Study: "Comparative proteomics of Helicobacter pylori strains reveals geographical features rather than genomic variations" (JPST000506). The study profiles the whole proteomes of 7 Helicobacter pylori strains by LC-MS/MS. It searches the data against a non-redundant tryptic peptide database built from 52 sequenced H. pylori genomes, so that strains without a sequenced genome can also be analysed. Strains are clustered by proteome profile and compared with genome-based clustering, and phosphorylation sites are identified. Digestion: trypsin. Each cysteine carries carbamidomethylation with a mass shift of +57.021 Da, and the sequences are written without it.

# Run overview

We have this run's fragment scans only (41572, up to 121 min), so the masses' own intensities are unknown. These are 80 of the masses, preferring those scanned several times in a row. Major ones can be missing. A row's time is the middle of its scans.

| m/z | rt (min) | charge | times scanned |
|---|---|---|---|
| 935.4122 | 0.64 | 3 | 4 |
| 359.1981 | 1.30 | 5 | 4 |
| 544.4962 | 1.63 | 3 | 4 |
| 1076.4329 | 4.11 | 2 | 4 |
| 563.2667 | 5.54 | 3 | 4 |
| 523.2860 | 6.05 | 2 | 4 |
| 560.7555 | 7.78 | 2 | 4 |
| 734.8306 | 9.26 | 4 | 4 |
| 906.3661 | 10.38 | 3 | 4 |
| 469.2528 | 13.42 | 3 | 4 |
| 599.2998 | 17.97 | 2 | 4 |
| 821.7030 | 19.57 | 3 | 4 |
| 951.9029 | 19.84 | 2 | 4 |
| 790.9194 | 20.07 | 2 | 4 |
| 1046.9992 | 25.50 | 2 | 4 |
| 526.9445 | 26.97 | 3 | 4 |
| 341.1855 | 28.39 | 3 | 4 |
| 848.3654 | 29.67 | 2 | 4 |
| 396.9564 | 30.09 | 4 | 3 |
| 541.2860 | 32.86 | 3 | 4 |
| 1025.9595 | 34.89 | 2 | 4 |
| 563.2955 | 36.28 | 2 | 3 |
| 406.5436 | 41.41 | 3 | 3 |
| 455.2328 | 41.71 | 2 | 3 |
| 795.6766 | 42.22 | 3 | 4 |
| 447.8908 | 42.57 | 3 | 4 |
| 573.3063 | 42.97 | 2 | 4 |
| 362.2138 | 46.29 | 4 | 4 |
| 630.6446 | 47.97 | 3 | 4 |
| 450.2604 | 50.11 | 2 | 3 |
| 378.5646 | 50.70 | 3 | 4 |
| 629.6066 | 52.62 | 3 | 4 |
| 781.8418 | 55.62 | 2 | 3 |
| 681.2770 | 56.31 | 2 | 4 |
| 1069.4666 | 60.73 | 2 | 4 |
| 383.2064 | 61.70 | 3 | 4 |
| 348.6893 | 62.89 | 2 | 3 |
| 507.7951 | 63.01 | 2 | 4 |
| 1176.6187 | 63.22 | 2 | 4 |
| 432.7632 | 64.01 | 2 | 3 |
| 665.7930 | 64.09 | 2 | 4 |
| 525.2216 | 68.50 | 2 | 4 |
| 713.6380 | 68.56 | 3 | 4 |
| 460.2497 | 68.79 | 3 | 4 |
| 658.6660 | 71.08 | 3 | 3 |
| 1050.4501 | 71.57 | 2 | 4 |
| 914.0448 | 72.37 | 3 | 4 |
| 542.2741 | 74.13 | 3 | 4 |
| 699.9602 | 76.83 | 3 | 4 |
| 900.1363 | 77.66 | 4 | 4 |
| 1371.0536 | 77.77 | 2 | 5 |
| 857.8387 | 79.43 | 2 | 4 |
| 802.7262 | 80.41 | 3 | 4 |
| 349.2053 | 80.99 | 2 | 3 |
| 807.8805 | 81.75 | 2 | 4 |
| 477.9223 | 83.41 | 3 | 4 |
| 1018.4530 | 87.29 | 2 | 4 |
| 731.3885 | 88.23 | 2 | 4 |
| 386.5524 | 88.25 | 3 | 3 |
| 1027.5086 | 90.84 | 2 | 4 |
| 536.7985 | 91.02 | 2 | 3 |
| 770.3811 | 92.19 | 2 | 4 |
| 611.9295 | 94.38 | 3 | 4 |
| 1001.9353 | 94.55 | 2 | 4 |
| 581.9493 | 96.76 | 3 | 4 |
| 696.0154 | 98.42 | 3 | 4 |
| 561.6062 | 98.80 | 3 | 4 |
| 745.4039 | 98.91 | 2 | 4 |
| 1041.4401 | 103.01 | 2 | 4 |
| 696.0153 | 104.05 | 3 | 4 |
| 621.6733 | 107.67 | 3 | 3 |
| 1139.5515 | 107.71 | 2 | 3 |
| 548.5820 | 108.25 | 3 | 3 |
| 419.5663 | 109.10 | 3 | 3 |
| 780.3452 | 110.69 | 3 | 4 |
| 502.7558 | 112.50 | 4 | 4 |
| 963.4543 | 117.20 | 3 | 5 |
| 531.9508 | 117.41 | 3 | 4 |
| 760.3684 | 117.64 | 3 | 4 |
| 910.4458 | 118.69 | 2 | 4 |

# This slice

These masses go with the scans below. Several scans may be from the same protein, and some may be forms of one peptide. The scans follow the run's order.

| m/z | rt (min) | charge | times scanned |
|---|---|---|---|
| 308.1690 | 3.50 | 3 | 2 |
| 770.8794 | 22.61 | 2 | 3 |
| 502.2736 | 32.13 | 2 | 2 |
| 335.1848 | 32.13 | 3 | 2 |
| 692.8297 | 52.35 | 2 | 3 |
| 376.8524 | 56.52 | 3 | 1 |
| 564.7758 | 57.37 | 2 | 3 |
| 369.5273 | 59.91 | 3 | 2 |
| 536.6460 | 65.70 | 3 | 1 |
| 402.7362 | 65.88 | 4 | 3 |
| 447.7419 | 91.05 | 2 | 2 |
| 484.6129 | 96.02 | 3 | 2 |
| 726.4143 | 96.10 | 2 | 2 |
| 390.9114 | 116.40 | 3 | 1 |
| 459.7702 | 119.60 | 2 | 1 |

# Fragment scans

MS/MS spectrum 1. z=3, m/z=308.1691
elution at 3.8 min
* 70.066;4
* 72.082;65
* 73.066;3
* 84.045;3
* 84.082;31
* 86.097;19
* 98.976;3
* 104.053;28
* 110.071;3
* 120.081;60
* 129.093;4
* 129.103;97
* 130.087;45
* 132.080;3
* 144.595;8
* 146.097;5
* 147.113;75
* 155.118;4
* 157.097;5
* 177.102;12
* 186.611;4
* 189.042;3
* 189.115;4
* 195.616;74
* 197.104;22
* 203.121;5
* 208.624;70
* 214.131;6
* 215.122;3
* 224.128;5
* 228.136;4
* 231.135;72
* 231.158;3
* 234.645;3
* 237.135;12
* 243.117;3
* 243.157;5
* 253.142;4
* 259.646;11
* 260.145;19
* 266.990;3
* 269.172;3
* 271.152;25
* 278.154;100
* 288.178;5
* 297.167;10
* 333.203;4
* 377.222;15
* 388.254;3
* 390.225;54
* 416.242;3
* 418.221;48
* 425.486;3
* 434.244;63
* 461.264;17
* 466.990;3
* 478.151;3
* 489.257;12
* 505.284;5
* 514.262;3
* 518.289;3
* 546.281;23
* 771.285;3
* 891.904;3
Marked peaks: 147.11 y1 +K, 278.15 y2 +M, 377.22 y3 +V, 189.12 y3^2, 434.24 y4 +G, 505.28 y5 +A, 253.14 y5^2, 214.13 b2 +GR, 271.15 b3 +G, 418.22 b4 +F, 489.26 b5 +A, 546.28 b6 +G, 129.10 y1-H2O, 130.09 y1-NH3, 260.15 y2-H2O, 197.10 b2-NH3, 243.16 a3, 390.23 a4, 461.26 a5, 157.10 internal-GV, 228.14 internal-AGV, 72.08 imm V, 84.08 imm K-NH3, 104.05 imm M, 120.08 imm F
Leading candidate: GRGFAGVMK
Confidence: high
Other contenders: none
Source protein: Large ribosomal subunit protein uL3 (rplC, P56031)

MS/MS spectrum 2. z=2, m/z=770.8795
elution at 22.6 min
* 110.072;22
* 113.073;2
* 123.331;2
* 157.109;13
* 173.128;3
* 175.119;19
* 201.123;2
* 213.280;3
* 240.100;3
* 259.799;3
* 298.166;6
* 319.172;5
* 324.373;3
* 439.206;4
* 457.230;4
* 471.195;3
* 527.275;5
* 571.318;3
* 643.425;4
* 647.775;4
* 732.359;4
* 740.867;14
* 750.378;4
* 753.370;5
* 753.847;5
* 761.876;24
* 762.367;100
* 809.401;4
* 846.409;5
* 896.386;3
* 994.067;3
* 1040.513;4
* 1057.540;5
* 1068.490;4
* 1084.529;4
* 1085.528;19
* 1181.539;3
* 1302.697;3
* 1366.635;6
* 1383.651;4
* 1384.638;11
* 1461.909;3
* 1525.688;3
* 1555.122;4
Marked peaks: 175.12 y1 +R, 319.17 y3 +GS, 527.28 y5 +AH, 809.40 y9, 1084.53 y11 +FQ, 1384.64 y13 +WN, 457.23 b3 +RWN, 732.36 b5 +FQ, 846.41 b7 +GG, 1085.53 b10 +PAA, 1366.64 b13 +HGS, 157.11 y1-H2O, 439.21 y4-NH3, 1181.54 y12-NH3, 1068.49 b10-NH3, 761.88 parent-H2O^2, 762.37 parent-NH3^2, 110.07 imm H
Leading candidate: RWNFQGGPAAHGSR
Confidence: high
Other contenders: none
Source protein: Large ribosomal subunit protein uL3 (rplC, P56031)

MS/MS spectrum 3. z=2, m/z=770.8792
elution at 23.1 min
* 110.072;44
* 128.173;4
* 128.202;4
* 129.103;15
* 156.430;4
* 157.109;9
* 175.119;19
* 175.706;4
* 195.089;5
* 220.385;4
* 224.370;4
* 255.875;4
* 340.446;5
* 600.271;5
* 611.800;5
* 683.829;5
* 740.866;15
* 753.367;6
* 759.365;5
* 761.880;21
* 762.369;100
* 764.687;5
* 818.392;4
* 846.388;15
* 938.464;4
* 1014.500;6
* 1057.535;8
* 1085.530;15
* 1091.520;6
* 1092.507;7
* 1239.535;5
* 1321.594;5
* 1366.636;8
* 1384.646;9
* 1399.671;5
The same precursor as scan 2. The peaks in common include that scan's b10, b13, y1 and y13.
Marked peaks: 175.12 y1 +R, 1384.65 y13, 846.39 b7, 1014.50 b9 +PA, 1085.53 b10 +A, 611.80 b11^2 +H, 1366.64 b13 +GS, 683.83 b13^2, 157.11 y1-H2O, 1057.54 a10, 761.88 parent-H2O^2, 762.37 parent-NH3^2, 195.09 internal-HG, 110.07 imm H
Leading candidate: RWNFQGGPAAHGSR
Confidence: fairly high
Other contenders: none
Source protein: Large ribosomal subunit protein uL3 (rplC, P56031)

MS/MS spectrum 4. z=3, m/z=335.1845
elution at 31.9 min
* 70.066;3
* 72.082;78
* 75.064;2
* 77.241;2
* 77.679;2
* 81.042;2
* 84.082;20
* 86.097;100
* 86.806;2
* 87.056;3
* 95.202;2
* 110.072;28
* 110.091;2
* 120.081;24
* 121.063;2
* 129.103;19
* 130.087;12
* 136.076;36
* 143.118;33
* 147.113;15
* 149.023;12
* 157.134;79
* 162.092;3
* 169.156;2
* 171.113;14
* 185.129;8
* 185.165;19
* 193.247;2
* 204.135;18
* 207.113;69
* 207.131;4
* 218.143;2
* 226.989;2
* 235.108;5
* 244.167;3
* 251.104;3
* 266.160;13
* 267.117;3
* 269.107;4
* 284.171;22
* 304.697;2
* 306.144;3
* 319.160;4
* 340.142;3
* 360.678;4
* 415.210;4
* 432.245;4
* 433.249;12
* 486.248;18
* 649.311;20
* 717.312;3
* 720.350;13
Marked peaks: 147.11 y1 +K, 284.17 y2 +H, 415.21 y3 +M, 486.25 y4 +A, 649.31 y5 +Y, 720.35 y6 +A, 360.68 y6^2, 185.13 b2 +AL, 129.10 y1-H2O, 130.09 y1-NH3, 266.16 y2-H2O, 157.13 a2, 143.12 internal-VA-CO, 171.11 internal-VA, 207.11 internal-AY-CO, 235.11 internal-AY, 269.11 internal-MH, 306.14 internal-AYA, 340.14 internal-AMH, 72.08 imm V, 84.08 imm K-NH3, 86.10 imm L/I, 110.07 imm H, 136.08 imm Y
Leading candidate: ALVAYAMHK
Confidence: high
Other contenders: none
Source protein: Large ribosomal subunit protein uL3 (rplC, P56031)

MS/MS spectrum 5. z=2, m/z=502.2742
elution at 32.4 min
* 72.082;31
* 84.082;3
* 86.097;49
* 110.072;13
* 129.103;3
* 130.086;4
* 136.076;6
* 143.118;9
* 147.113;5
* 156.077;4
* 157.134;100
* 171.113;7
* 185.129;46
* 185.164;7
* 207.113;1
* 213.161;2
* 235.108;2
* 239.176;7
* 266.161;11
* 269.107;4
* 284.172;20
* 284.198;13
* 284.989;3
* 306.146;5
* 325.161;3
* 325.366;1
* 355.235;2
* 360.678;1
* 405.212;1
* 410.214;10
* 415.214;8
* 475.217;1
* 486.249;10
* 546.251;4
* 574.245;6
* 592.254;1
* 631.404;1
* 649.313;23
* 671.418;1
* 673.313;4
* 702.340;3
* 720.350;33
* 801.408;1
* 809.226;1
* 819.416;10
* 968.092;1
Same neutral mass as scan 4, at another charge. Recurring here: that scan's b2, y1, y2, y3, y4, y5, y6 and y6^2.
Marked peaks: 147.11 y1 +K, 284.17 y2 +H, 415.21 y3 +M, 486.25 y4 +A, 649.31 y5 +Y, 325.16 y5^2, 720.35 y6 +A, 360.68 y6^2, 819.42 y7 +V, 410.21 y7^2, 185.13 b2 +AL, 284.20 b3 +V, 355.24 b4 +A, 129.10 y1-H2O, 130.09 y1-NH3, 266.16 y2-H2O, 157.13 a2, 143.12 internal-VA-CO, 171.11 internal-VA, 185.16 internal-LV-CO, 207.11 internal-AY-CO, 213.16 internal-LV, 235.11 internal-AY, 269.11 internal-MH, 306.15 internal-AYA, 405.21 internal-VAYA, 72.08 imm V, 84.08 imm K-NH3, 86.10 imm L/I, 110.07 imm H, 136.08 imm Y
Leading candidate: ALVAYAMHK
Confidence: high
Other contenders: none
Source protein: Large ribosomal subunit protein uL3 (rplC, P56031)

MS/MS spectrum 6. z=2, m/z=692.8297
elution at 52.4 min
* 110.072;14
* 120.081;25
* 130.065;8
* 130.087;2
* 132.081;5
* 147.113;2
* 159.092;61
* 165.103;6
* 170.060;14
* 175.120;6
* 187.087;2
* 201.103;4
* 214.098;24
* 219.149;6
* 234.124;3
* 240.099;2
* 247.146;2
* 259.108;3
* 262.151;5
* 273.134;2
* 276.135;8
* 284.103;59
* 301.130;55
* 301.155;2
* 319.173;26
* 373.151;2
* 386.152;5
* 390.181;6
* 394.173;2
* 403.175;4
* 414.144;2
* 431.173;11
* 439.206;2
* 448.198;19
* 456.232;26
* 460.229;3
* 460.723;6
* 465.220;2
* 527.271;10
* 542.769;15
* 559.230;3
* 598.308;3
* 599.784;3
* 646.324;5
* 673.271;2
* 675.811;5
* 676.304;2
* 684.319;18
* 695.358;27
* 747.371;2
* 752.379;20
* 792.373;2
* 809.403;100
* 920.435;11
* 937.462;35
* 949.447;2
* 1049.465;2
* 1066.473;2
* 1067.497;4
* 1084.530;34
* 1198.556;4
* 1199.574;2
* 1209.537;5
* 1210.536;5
Against scan 2, the neutral mass is about 156.10 Da lighter. Recurring here: that scan's y1, y3, y5, y9 and y11. Shifted by that mass: scan 2's b3 to 301.13 (b2 here), b13 to 1210.54 (b12 here).
Marked peaks: 175.12 y1 +R, 262.15 y2 +S, 319.17 y3 +G, 456.23 y4 +H, 527.27 y5 +A, 598.31 y6 +A, 695.36 y7 +P, 752.38 y8 +G, 809.40 y9 +G, 937.46 y10 +Q, 1084.53 y11 +F, 542.77 y11^2, 599.78 y12^2 +N, 301.13 b2 +WN, 448.20 b3 +F, 1210.54 b12, 439.21 y4-NH3, 792.37 y9-NH3, 920.44 y10-NH3, 460.23 y10-H2O^2, 460.72 y10-NH3^2, 1067.50 y11-NH3, 284.10 b2-NH3, 431.17 b3-NH3, 559.23 b4-NH3, 673.27 b6-NH3, 1049.47 b10-NH3, 273.13 a2, 684.32 parent-NH3^2, 276.14 internal-FQ, 110.07 imm H, 120.08 imm F, 159.09 imm W
Leading candidate: WNFQGGPAAHGSR
Confidence: high
Other contenders: none
Source protein: Large ribosomal subunit protein uL3 (rplC, P56031)

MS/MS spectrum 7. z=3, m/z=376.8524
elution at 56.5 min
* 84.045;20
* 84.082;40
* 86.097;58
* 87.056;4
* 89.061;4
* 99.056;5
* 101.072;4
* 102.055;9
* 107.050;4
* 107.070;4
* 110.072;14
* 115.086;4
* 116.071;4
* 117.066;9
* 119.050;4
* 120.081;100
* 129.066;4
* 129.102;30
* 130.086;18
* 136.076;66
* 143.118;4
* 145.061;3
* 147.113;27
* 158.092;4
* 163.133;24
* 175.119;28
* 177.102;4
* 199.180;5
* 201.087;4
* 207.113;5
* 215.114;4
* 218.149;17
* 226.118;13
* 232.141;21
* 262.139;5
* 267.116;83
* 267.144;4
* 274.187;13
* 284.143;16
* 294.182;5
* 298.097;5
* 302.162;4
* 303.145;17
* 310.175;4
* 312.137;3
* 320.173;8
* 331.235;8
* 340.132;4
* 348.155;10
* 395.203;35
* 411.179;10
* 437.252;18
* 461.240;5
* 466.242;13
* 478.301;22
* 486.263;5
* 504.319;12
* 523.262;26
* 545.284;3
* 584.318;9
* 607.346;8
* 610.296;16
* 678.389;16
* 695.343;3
Marked peaks: 175.12 y1 +R, 232.14 y2 +G, 395.20 y3 +Y, 466.24 y4 +A, 523.26 y5 +G, 262.14 y5^2, 610.30 y6 +S, 145.06 b2 +GS, 158.09 y1-NH3, 215.11 y2-NH3, 226.12 b3-H2O, 117.07 a2, 120.08 imm F, 136.08 imm Y
Leading candidate: GSVAGFSGAYGR
Confidence: high
Other contenders: none
Source protein: Large ribosomal subunit protein uL3 (rplC, P56031)

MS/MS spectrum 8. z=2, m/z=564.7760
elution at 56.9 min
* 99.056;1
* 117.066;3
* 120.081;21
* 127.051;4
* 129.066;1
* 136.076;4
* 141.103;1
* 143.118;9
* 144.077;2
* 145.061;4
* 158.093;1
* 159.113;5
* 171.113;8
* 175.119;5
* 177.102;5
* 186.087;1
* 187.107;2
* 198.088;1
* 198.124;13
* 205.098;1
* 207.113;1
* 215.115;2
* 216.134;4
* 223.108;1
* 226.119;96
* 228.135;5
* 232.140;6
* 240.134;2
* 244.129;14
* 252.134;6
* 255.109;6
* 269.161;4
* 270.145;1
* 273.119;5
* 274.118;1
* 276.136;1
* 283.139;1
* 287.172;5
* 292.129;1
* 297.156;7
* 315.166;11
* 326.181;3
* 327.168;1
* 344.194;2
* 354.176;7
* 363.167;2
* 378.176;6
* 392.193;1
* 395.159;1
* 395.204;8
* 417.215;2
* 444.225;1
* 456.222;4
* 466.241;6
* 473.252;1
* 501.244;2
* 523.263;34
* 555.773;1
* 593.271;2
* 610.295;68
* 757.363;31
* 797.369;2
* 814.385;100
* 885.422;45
Same neutral mass as scan 7, at another charge and at about the same time. Shared peaks include scan 7's b2, y1, y2, y3, y4, y5 and y6.
Marked peaks: 175.12 y1 +R, 232.14 y2 +G, 395.20 y3 +Y, 466.24 y4 +A, 523.26 y5 +G, 610.30 y6 +S, 757.36 y7 +F, 814.39 y8 +G, 885.42 y9 +A, 145.06 b2 +GS, 244.13 b3 +V, 315.17 b4 +A, 158.09 y1-NH3, 215.12 y2-NH3, 378.18 y3-NH3, 593.27 y6-NH3, 127.05 b2-H2O, 226.12 b3-H2O, 297.16 b4-H2O, 354.18 b5-H2O, 501.24 b6-H2O, 117.07 a2, 216.13 a3, 287.17 a4, 555.77 parent-H2O^2, 129.07 internal-AG, 143.12 internal-VA-CO, 159.11 internal-SV-CO, 171.11 internal-VA, 177.10 internal-GF-CO, 187.11 internal-SV, 205.10 internal-GF, 228.14 internal-VAG, 274.12 internal-GFS-H2O, 276.14 internal-AGF, 292.13 internal-GFS, 363.17 internal-AGFS, 120.08 imm F, 136.08 imm Y
Leading candidate: GSVAGFSGAYGR
Confidence: high
Other contenders: none
Source protein: Large ribosomal subunit protein uL3 (rplC, P56031)

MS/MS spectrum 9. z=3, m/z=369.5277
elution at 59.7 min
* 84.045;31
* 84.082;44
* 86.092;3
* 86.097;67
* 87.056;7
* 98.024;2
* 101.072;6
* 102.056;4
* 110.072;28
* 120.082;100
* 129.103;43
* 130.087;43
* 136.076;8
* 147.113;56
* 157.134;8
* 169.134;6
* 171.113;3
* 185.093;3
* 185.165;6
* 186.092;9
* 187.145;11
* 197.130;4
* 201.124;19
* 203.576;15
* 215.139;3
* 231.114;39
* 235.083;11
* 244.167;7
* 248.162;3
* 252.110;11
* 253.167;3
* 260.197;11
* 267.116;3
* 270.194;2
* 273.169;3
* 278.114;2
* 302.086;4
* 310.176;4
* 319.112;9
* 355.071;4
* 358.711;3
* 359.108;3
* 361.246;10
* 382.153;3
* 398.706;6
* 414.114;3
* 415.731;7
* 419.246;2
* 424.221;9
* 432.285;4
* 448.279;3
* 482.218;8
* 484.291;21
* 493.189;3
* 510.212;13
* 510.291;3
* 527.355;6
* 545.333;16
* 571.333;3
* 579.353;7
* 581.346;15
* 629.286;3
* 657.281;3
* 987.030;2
Marked peaks: 147.11 y1 +K, 260.20 y2 +L, 361.25 y3 +T, 432.29 y4 +A, 579.35 y5 +F, 358.71 y6^2 +H, 415.73 y7^2 +N, 129.10 y1-H2O, 130.09 y1-NH3, 510.21 b4-H2O, 657.28 b5-H2O, 102.06 a1, 187.15 internal-TL-CO, 197.13 internal-TL-H2O, 215.14 internal-TL, 252.11 internal-NH, 84.05 imm E-H2O, 84.08 imm K-NH3, 86.10 imm L/I, 87.06 imm N, 110.07 imm H, 120.08 imm F
Leading candidate: EFNHFATLK
Confidence: high
Other contenders: none
Source protein: Large ribosomal subunit protein uL3 (rplC, P56031)

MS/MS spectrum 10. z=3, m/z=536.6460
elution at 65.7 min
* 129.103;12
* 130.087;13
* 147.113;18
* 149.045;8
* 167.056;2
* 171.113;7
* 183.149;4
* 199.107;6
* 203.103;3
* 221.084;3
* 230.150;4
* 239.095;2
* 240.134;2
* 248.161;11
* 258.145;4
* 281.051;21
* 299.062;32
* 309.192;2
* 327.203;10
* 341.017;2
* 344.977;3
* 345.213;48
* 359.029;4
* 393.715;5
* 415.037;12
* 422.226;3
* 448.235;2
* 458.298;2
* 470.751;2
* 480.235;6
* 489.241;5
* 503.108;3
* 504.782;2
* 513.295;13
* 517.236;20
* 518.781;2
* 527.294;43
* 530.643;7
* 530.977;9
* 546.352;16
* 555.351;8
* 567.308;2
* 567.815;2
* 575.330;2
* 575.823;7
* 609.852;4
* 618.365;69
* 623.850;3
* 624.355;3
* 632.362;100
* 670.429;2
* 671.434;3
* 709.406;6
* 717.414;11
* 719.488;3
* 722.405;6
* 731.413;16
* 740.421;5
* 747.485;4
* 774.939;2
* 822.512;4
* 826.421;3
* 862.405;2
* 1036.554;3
Marked peaks: 147.11 y1 +K, 248.16 y2 +T, 345.21 y3 +P, 458.30 y4 +L, 555.35 y5 +P, 822.51 y8 +GPI, 546.35 y10^2 +IR, 517.24 b5, 393.72 b7^2 +IR, 422.23 b8^2 +G, 470.75 b9^2 +P, 527.29 b10^2 +I, 575.82 b11^2 +P, 632.36 b12^2 +L, 731.41 b14^2 +PT, 129.10 y1-H2O, 130.09 y1-NH3, 230.15 y2-H2O, 327.20 y3-H2O, 717.41 y14-H2O^2, 826.42 b8-NH3, 1036.55 b10-NH3, 518.78 b10-NH3^2, 567.31 b11-NH3^2, 623.85 b12-NH3^2, 722.41 b14-H2O^2, 489.24 a5, 530.64 parent-H2O^3, 171.11 internal-PT-CO, 199.11 internal-PT, 530.98 parent-H2O^3 13C, 567.82 b11-NH3^2 13C, 624.36 b12-NH3^2 13C
Leading candidate: RSGSEIRGPIPLPTK
Confidence: high
Other contenders: none
Source protein: Small ribosomal subunit protein uS10 (rpsJ, P66328)

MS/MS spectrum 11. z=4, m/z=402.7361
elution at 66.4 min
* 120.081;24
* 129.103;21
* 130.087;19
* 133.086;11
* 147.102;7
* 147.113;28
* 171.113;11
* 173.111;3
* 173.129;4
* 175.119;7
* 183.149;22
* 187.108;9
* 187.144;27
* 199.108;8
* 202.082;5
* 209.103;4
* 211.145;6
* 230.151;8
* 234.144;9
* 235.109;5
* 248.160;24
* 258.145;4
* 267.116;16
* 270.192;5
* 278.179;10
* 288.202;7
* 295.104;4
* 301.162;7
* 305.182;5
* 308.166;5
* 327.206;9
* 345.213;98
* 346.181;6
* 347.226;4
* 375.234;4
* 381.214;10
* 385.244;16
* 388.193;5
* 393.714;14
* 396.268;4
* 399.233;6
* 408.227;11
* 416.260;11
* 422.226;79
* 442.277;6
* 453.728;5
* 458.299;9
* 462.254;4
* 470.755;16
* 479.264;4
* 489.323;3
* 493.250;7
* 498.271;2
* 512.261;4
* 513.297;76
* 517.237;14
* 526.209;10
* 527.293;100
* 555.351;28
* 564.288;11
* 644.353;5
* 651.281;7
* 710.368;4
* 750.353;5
Same neutral mass as scan 10, in a different charge state. The peaks in common include that scan's b8^2, b9^2, b10^2, y1, y2, y3, y4 and y5.
Marked peaks: 147.11 y1 +K, 248.16 y2 +T, 345.21 y3 +P, 173.11 y3^2, 458.30 y4 +L, 555.35 y5 +P, 278.18 y5^2, 301.16 b3 +RSG, 388.19 b4 +S, 517.24 b5 +E, 393.71 b7^2 +IR, 422.23 b8^2 +G, 470.76 b9^2 +P, 527.29 b10^2 +I, 129.10 y1-H2O, 130.09 y1-NH3, 230.15 y2-H2O, 327.21 y3-H2O, 171.11 internal-PT-CO, 183.15 internal-PI-CO, 199.11 internal-PT, 211.15 internal-PI, 270.19 internal-IR, 399.23 internal-EIR
Leading candidate: RSGSEIRGPIPLPTK
Confidence: high
Other contenders: none
Source protein: Small ribosomal subunit protein uS10 (rpsJ, P66328)
Further peaks fit a co-eluting peptide: HADMAIAFGNR, charge 3, m/z 401.53; its peaks: 175.12 y1, 209.10 b2, 346.18 y3, 493.25 y4, 526.21 b5, 564.29 y5

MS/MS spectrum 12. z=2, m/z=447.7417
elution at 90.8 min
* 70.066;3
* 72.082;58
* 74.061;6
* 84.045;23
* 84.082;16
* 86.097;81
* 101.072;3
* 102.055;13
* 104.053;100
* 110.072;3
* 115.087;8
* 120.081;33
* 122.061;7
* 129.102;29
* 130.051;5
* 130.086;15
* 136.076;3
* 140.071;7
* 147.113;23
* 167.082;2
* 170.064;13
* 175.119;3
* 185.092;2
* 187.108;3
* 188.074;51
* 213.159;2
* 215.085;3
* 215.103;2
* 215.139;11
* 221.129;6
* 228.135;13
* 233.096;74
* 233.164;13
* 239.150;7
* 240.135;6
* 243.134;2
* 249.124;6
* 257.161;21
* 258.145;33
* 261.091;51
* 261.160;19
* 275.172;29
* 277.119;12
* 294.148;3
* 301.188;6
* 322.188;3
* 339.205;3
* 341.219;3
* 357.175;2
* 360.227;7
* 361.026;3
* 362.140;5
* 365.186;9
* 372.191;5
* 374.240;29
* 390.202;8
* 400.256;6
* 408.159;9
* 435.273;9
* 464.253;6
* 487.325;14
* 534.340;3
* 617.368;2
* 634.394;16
Marked peaks: 147.11 y1 +K, 275.17 y2 +Q, 374.24 y3 +V, 487.33 y4 +L, 634.39 y5 +F, 261.09 b2 +ME, 408.16 b3 +F, 129.10 y1-H2O, 130.09 y1-NH3, 257.16 y2-H2O, 258.15 y2-NH3, 617.37 y5-NH3, 233.10 a2, 213.16 internal-LV, 228.14 internal-VQ, 233.16 internal-FL-CO, 249.12 internal-EF-CO, 261.16 internal-FL, 277.12 internal-EF, 341.22 internal-LVQ, 360.23 internal-FLV, 372.19 internal-EFL-H2O, 390.20 internal-EFL, 72.08 imm V, 84.05 imm E-H2O, 84.08 imm K-NH3, 86.10 imm L/I, 101.07 imm Q, 102.06 imm E, 104.05 imm M, 120.08 imm F
Leading candidate: MEFLVQK
Confidence: high
Other contenders: none
Source protein: Large ribosomal subunit protein uL3 (rplC, P56031)

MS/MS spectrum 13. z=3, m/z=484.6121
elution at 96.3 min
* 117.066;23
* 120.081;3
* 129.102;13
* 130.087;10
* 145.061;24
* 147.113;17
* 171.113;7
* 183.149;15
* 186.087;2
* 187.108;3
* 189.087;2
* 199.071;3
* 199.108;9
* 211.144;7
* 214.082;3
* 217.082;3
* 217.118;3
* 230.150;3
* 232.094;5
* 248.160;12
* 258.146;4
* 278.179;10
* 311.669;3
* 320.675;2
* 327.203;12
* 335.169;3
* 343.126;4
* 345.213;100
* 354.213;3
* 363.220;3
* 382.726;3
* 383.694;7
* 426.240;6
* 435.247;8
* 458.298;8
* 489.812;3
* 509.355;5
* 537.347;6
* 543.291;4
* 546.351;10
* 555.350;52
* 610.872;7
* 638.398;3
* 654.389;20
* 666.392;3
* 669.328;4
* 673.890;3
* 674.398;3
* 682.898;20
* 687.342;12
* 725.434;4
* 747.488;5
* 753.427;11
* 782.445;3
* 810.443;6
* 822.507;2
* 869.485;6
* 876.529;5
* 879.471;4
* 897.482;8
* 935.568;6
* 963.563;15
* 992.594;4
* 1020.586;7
Against scan 11, the neutral mass is about 156.10 Da lighter. Shared peaks include that scan's y1, y2, y3, y4, y5 and y5^2. Shifted by that mass: that scan's b3 to 145.06 (b2 here), b4 to 232.09 (b3 here).
Marked peaks: 147.11 y1 +K, 248.16 y2 +T, 345.21 y3 +P, 458.30 y4 +L, 555.35 y5 +P, 278.18 y5^2, 822.51 y8 +GPI, 489.81 y9^2 +R, 546.35 y10^2 +I, 610.87 y11^2 +E, 654.39 y12^2 +S, 682.90 y13^2 +G, 145.06 b2 +SG, 232.09 b3 +S, 687.34 b7, 897.48 b9 +PI, 129.10 y1-H2O, 130.09 y1-NH3, 230.15 y2-H2O, 327.20 y3-H2O, 673.89 y13-H2O^2, 214.08 b3-H2O, 343.13 b4-H2O, 669.33 b7-H2O, 335.17 b7-H2O^2, 383.69 b8-H2O^2, 879.47 b9-H2O, 117.07 a2, 869.49 a9, 171.11 internal-PT-CO, 183.15 internal-PI-CO, 189.09 internal-SE-CO, 199.07 internal-SE-H2O, 199.11 internal-PT, 211.14 internal-PI, 217.08 internal-SE, 674.40 y13-H2O^2 13C
Leading candidate: SGSEIRGPIPLPTK
Confidence: high
Other contenders: none
Source protein: Small ribosomal subunit protein uS10 (rpsJ, P66328)

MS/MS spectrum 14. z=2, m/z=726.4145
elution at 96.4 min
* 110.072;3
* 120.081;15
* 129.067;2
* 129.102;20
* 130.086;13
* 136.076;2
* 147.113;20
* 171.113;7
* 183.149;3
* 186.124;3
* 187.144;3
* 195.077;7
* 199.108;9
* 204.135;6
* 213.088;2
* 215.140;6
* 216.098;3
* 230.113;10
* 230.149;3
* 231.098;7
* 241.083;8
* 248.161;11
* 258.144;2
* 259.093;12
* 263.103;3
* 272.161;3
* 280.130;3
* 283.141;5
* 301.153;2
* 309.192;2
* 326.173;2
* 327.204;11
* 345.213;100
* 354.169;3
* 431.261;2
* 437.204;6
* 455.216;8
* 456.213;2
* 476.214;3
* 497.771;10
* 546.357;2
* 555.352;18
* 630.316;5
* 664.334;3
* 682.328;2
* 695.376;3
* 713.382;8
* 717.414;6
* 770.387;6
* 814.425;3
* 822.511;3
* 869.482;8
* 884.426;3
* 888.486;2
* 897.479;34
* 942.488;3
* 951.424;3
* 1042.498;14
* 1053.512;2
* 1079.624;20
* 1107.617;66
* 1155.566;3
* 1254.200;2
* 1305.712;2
The same neutral mass as scan 13, at another charge and at about the same time. The peaks in common include that scan's b9, y1, y2, y3, y5, y8 and y10^2.
Marked peaks: 147.11 y1 +K, 248.16 y2 +T, 345.21 y3 +P, 555.35 y5 +PL, 822.51 y8 +GPI, 546.36 y10^2 +IR, 630.32 b6, 897.48 b9 +GPI, 497.77 b10^2 +P, 1107.62 b11 +L, 1305.71 b13 +PT, 129.10 y1-H2O, 130.09 y1-NH3, 230.15 y2-H2O, 327.20 y3-H2O, 456.21 b5-H2O, 869.48 a9, 1079.62 a11, 717.41 parent-H2O^2, 171.11 internal-PT-CO, 199.11 internal-PT
Leading candidate: SGSEIRGPIPLPTK
Confidence: high
Other contenders: none
Source protein: Small ribosomal subunit protein uS10 (rpsJ, P66328)

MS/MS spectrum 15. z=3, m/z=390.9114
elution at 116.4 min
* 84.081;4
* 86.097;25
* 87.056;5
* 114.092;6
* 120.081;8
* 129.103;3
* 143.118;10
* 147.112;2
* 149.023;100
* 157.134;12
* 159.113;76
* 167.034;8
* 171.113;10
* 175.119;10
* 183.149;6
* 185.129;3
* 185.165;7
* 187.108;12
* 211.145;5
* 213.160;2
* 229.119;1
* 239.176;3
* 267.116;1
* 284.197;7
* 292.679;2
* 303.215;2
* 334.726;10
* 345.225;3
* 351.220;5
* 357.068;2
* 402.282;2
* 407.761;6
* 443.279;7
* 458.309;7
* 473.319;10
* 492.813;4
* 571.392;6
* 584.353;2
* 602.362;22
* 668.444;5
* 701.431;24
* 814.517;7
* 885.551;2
Marked peaks: 175.12 y1 +R, 303.22 y2 +K, 402.28 y3 +V, 473.32 y4 +A, 602.36 y5 +E, 701.43 y6 +V, 351.22 y6^2, 814.52 y7 +I, 407.76 y7^2, 885.55 y8 +A, 443.28 y8^2, 492.81 y9^2 +V, 187.11 b2 +SV, 584.35 y5-H2O, 292.68 y5-H2O^2, 159.11 a2, 143.12 internal-VA-CO, 157.13 internal-AI-CO, 171.11 internal-VA, 185.13 internal-AI, 185.17 internal-IV-CO, 213.16 internal-IV, 229.12 internal-VE, 284.20 internal-VAI, 84.08 imm K-NH3, 86.10 imm L/I
Leading candidate: SVVAIVEAVKR
Confidence: high
Other contenders: none
Source protein: Small ribosomal subunit protein uS10 (rpsJ, P66328)
Further peaks fit a co-eluting peptide: IPLIIGR, charge 2, m/z 391.27; its peaks: 211.15 b2, 345.23 y3, 458.31 y4, 571.39 y5, 668.44 y6

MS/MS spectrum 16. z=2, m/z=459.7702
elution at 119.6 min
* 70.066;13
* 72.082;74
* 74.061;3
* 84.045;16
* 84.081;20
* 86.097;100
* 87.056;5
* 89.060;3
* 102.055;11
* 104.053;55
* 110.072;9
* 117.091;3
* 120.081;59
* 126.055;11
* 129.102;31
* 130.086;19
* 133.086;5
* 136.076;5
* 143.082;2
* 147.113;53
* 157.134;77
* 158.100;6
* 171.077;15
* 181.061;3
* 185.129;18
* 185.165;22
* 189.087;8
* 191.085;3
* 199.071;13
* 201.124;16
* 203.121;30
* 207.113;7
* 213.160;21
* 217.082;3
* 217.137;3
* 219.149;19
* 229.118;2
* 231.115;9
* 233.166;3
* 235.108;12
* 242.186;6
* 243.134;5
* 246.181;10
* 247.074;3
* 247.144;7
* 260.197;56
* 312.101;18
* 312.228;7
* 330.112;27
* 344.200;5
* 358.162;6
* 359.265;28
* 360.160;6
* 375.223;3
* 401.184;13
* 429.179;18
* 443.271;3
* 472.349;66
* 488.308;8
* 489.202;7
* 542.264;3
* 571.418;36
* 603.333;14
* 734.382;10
Marked peaks: 147.11 y1 +K, 260.20 y2 +L, 359.27 y3 +V, 472.35 y4 +L, 571.42 y5 +V, 217.08 b2 +ES, 129.10 y1-H2O, 130.09 y1-NH3, 242.19 y2-H2O, 199.07 b2-H2O, 330.11 b3-H2O, 429.18 b4-H2O, 542.26 b5-H2O, 102.06 a1, 189.09 a2, 185.17 internal-VL-CO, 203.12 internal-MV-CO, 213.16 internal-VL, 231.12 internal-MV, 312.23 internal-VLV, 344.20 internal-MVL, 443.27 internal-MVLV, 72.08 imm V, 84.05 imm E-H2O, 84.08 imm K-NH3, 86.10 imm L/I, 104.05 imm M
Leading candidate: ESMVLVLK
Confidence: high
Other contenders: none
Source protein: Large ribosomal subunit protein uL3 (rplC, P56031)

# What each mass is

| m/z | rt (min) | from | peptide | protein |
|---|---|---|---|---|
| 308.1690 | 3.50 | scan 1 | GRGFAGVMK | rplC |
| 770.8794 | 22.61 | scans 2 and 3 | RWNFQGGPAAHGSR | rplC |
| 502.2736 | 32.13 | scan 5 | ALVAYAMHK | rplC |
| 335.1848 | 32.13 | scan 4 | ALVAYAMHK | rplC |
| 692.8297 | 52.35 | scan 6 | WNFQGGPAAHGSR | rplC |
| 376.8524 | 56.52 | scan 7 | GSVAGFSGAYGR | rplC |
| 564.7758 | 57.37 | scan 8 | GSVAGFSGAYGR | rplC |
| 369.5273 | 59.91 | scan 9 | EFNHFATLK | rplC |
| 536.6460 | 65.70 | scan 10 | RSGSEIRGPIPLPTK | rpsJ |
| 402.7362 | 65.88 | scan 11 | RSGSEIRGPIPLPTK | rpsJ |
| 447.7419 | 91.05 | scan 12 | MEFLVQK | rplC |
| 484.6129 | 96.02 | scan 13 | SGSEIRGPIPLPTK | rpsJ |
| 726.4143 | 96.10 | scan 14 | SGSEIRGPIPLPTK | rpsJ |
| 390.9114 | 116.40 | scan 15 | SVVAIVEAVKR | rpsJ |
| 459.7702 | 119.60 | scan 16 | ESMVLVLK | rplC |

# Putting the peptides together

- Scans 1, 2, 3, 4, 5, 6, 7, 8, 9, 12 and 16: 8 peptides of Large ribosomal subunit protein uL3 (rplC, P56031). These scans cover residues 1-7, 39-47, 65-73, 102-124 and 168-187 of its 191 residues.
- Scans 10, 11, 13, 14 and 15: 3 peptides of Small ribosomal subunit protein uS10 (rpsJ, P66328). These scans cover residues 19-43 of its 104 residues.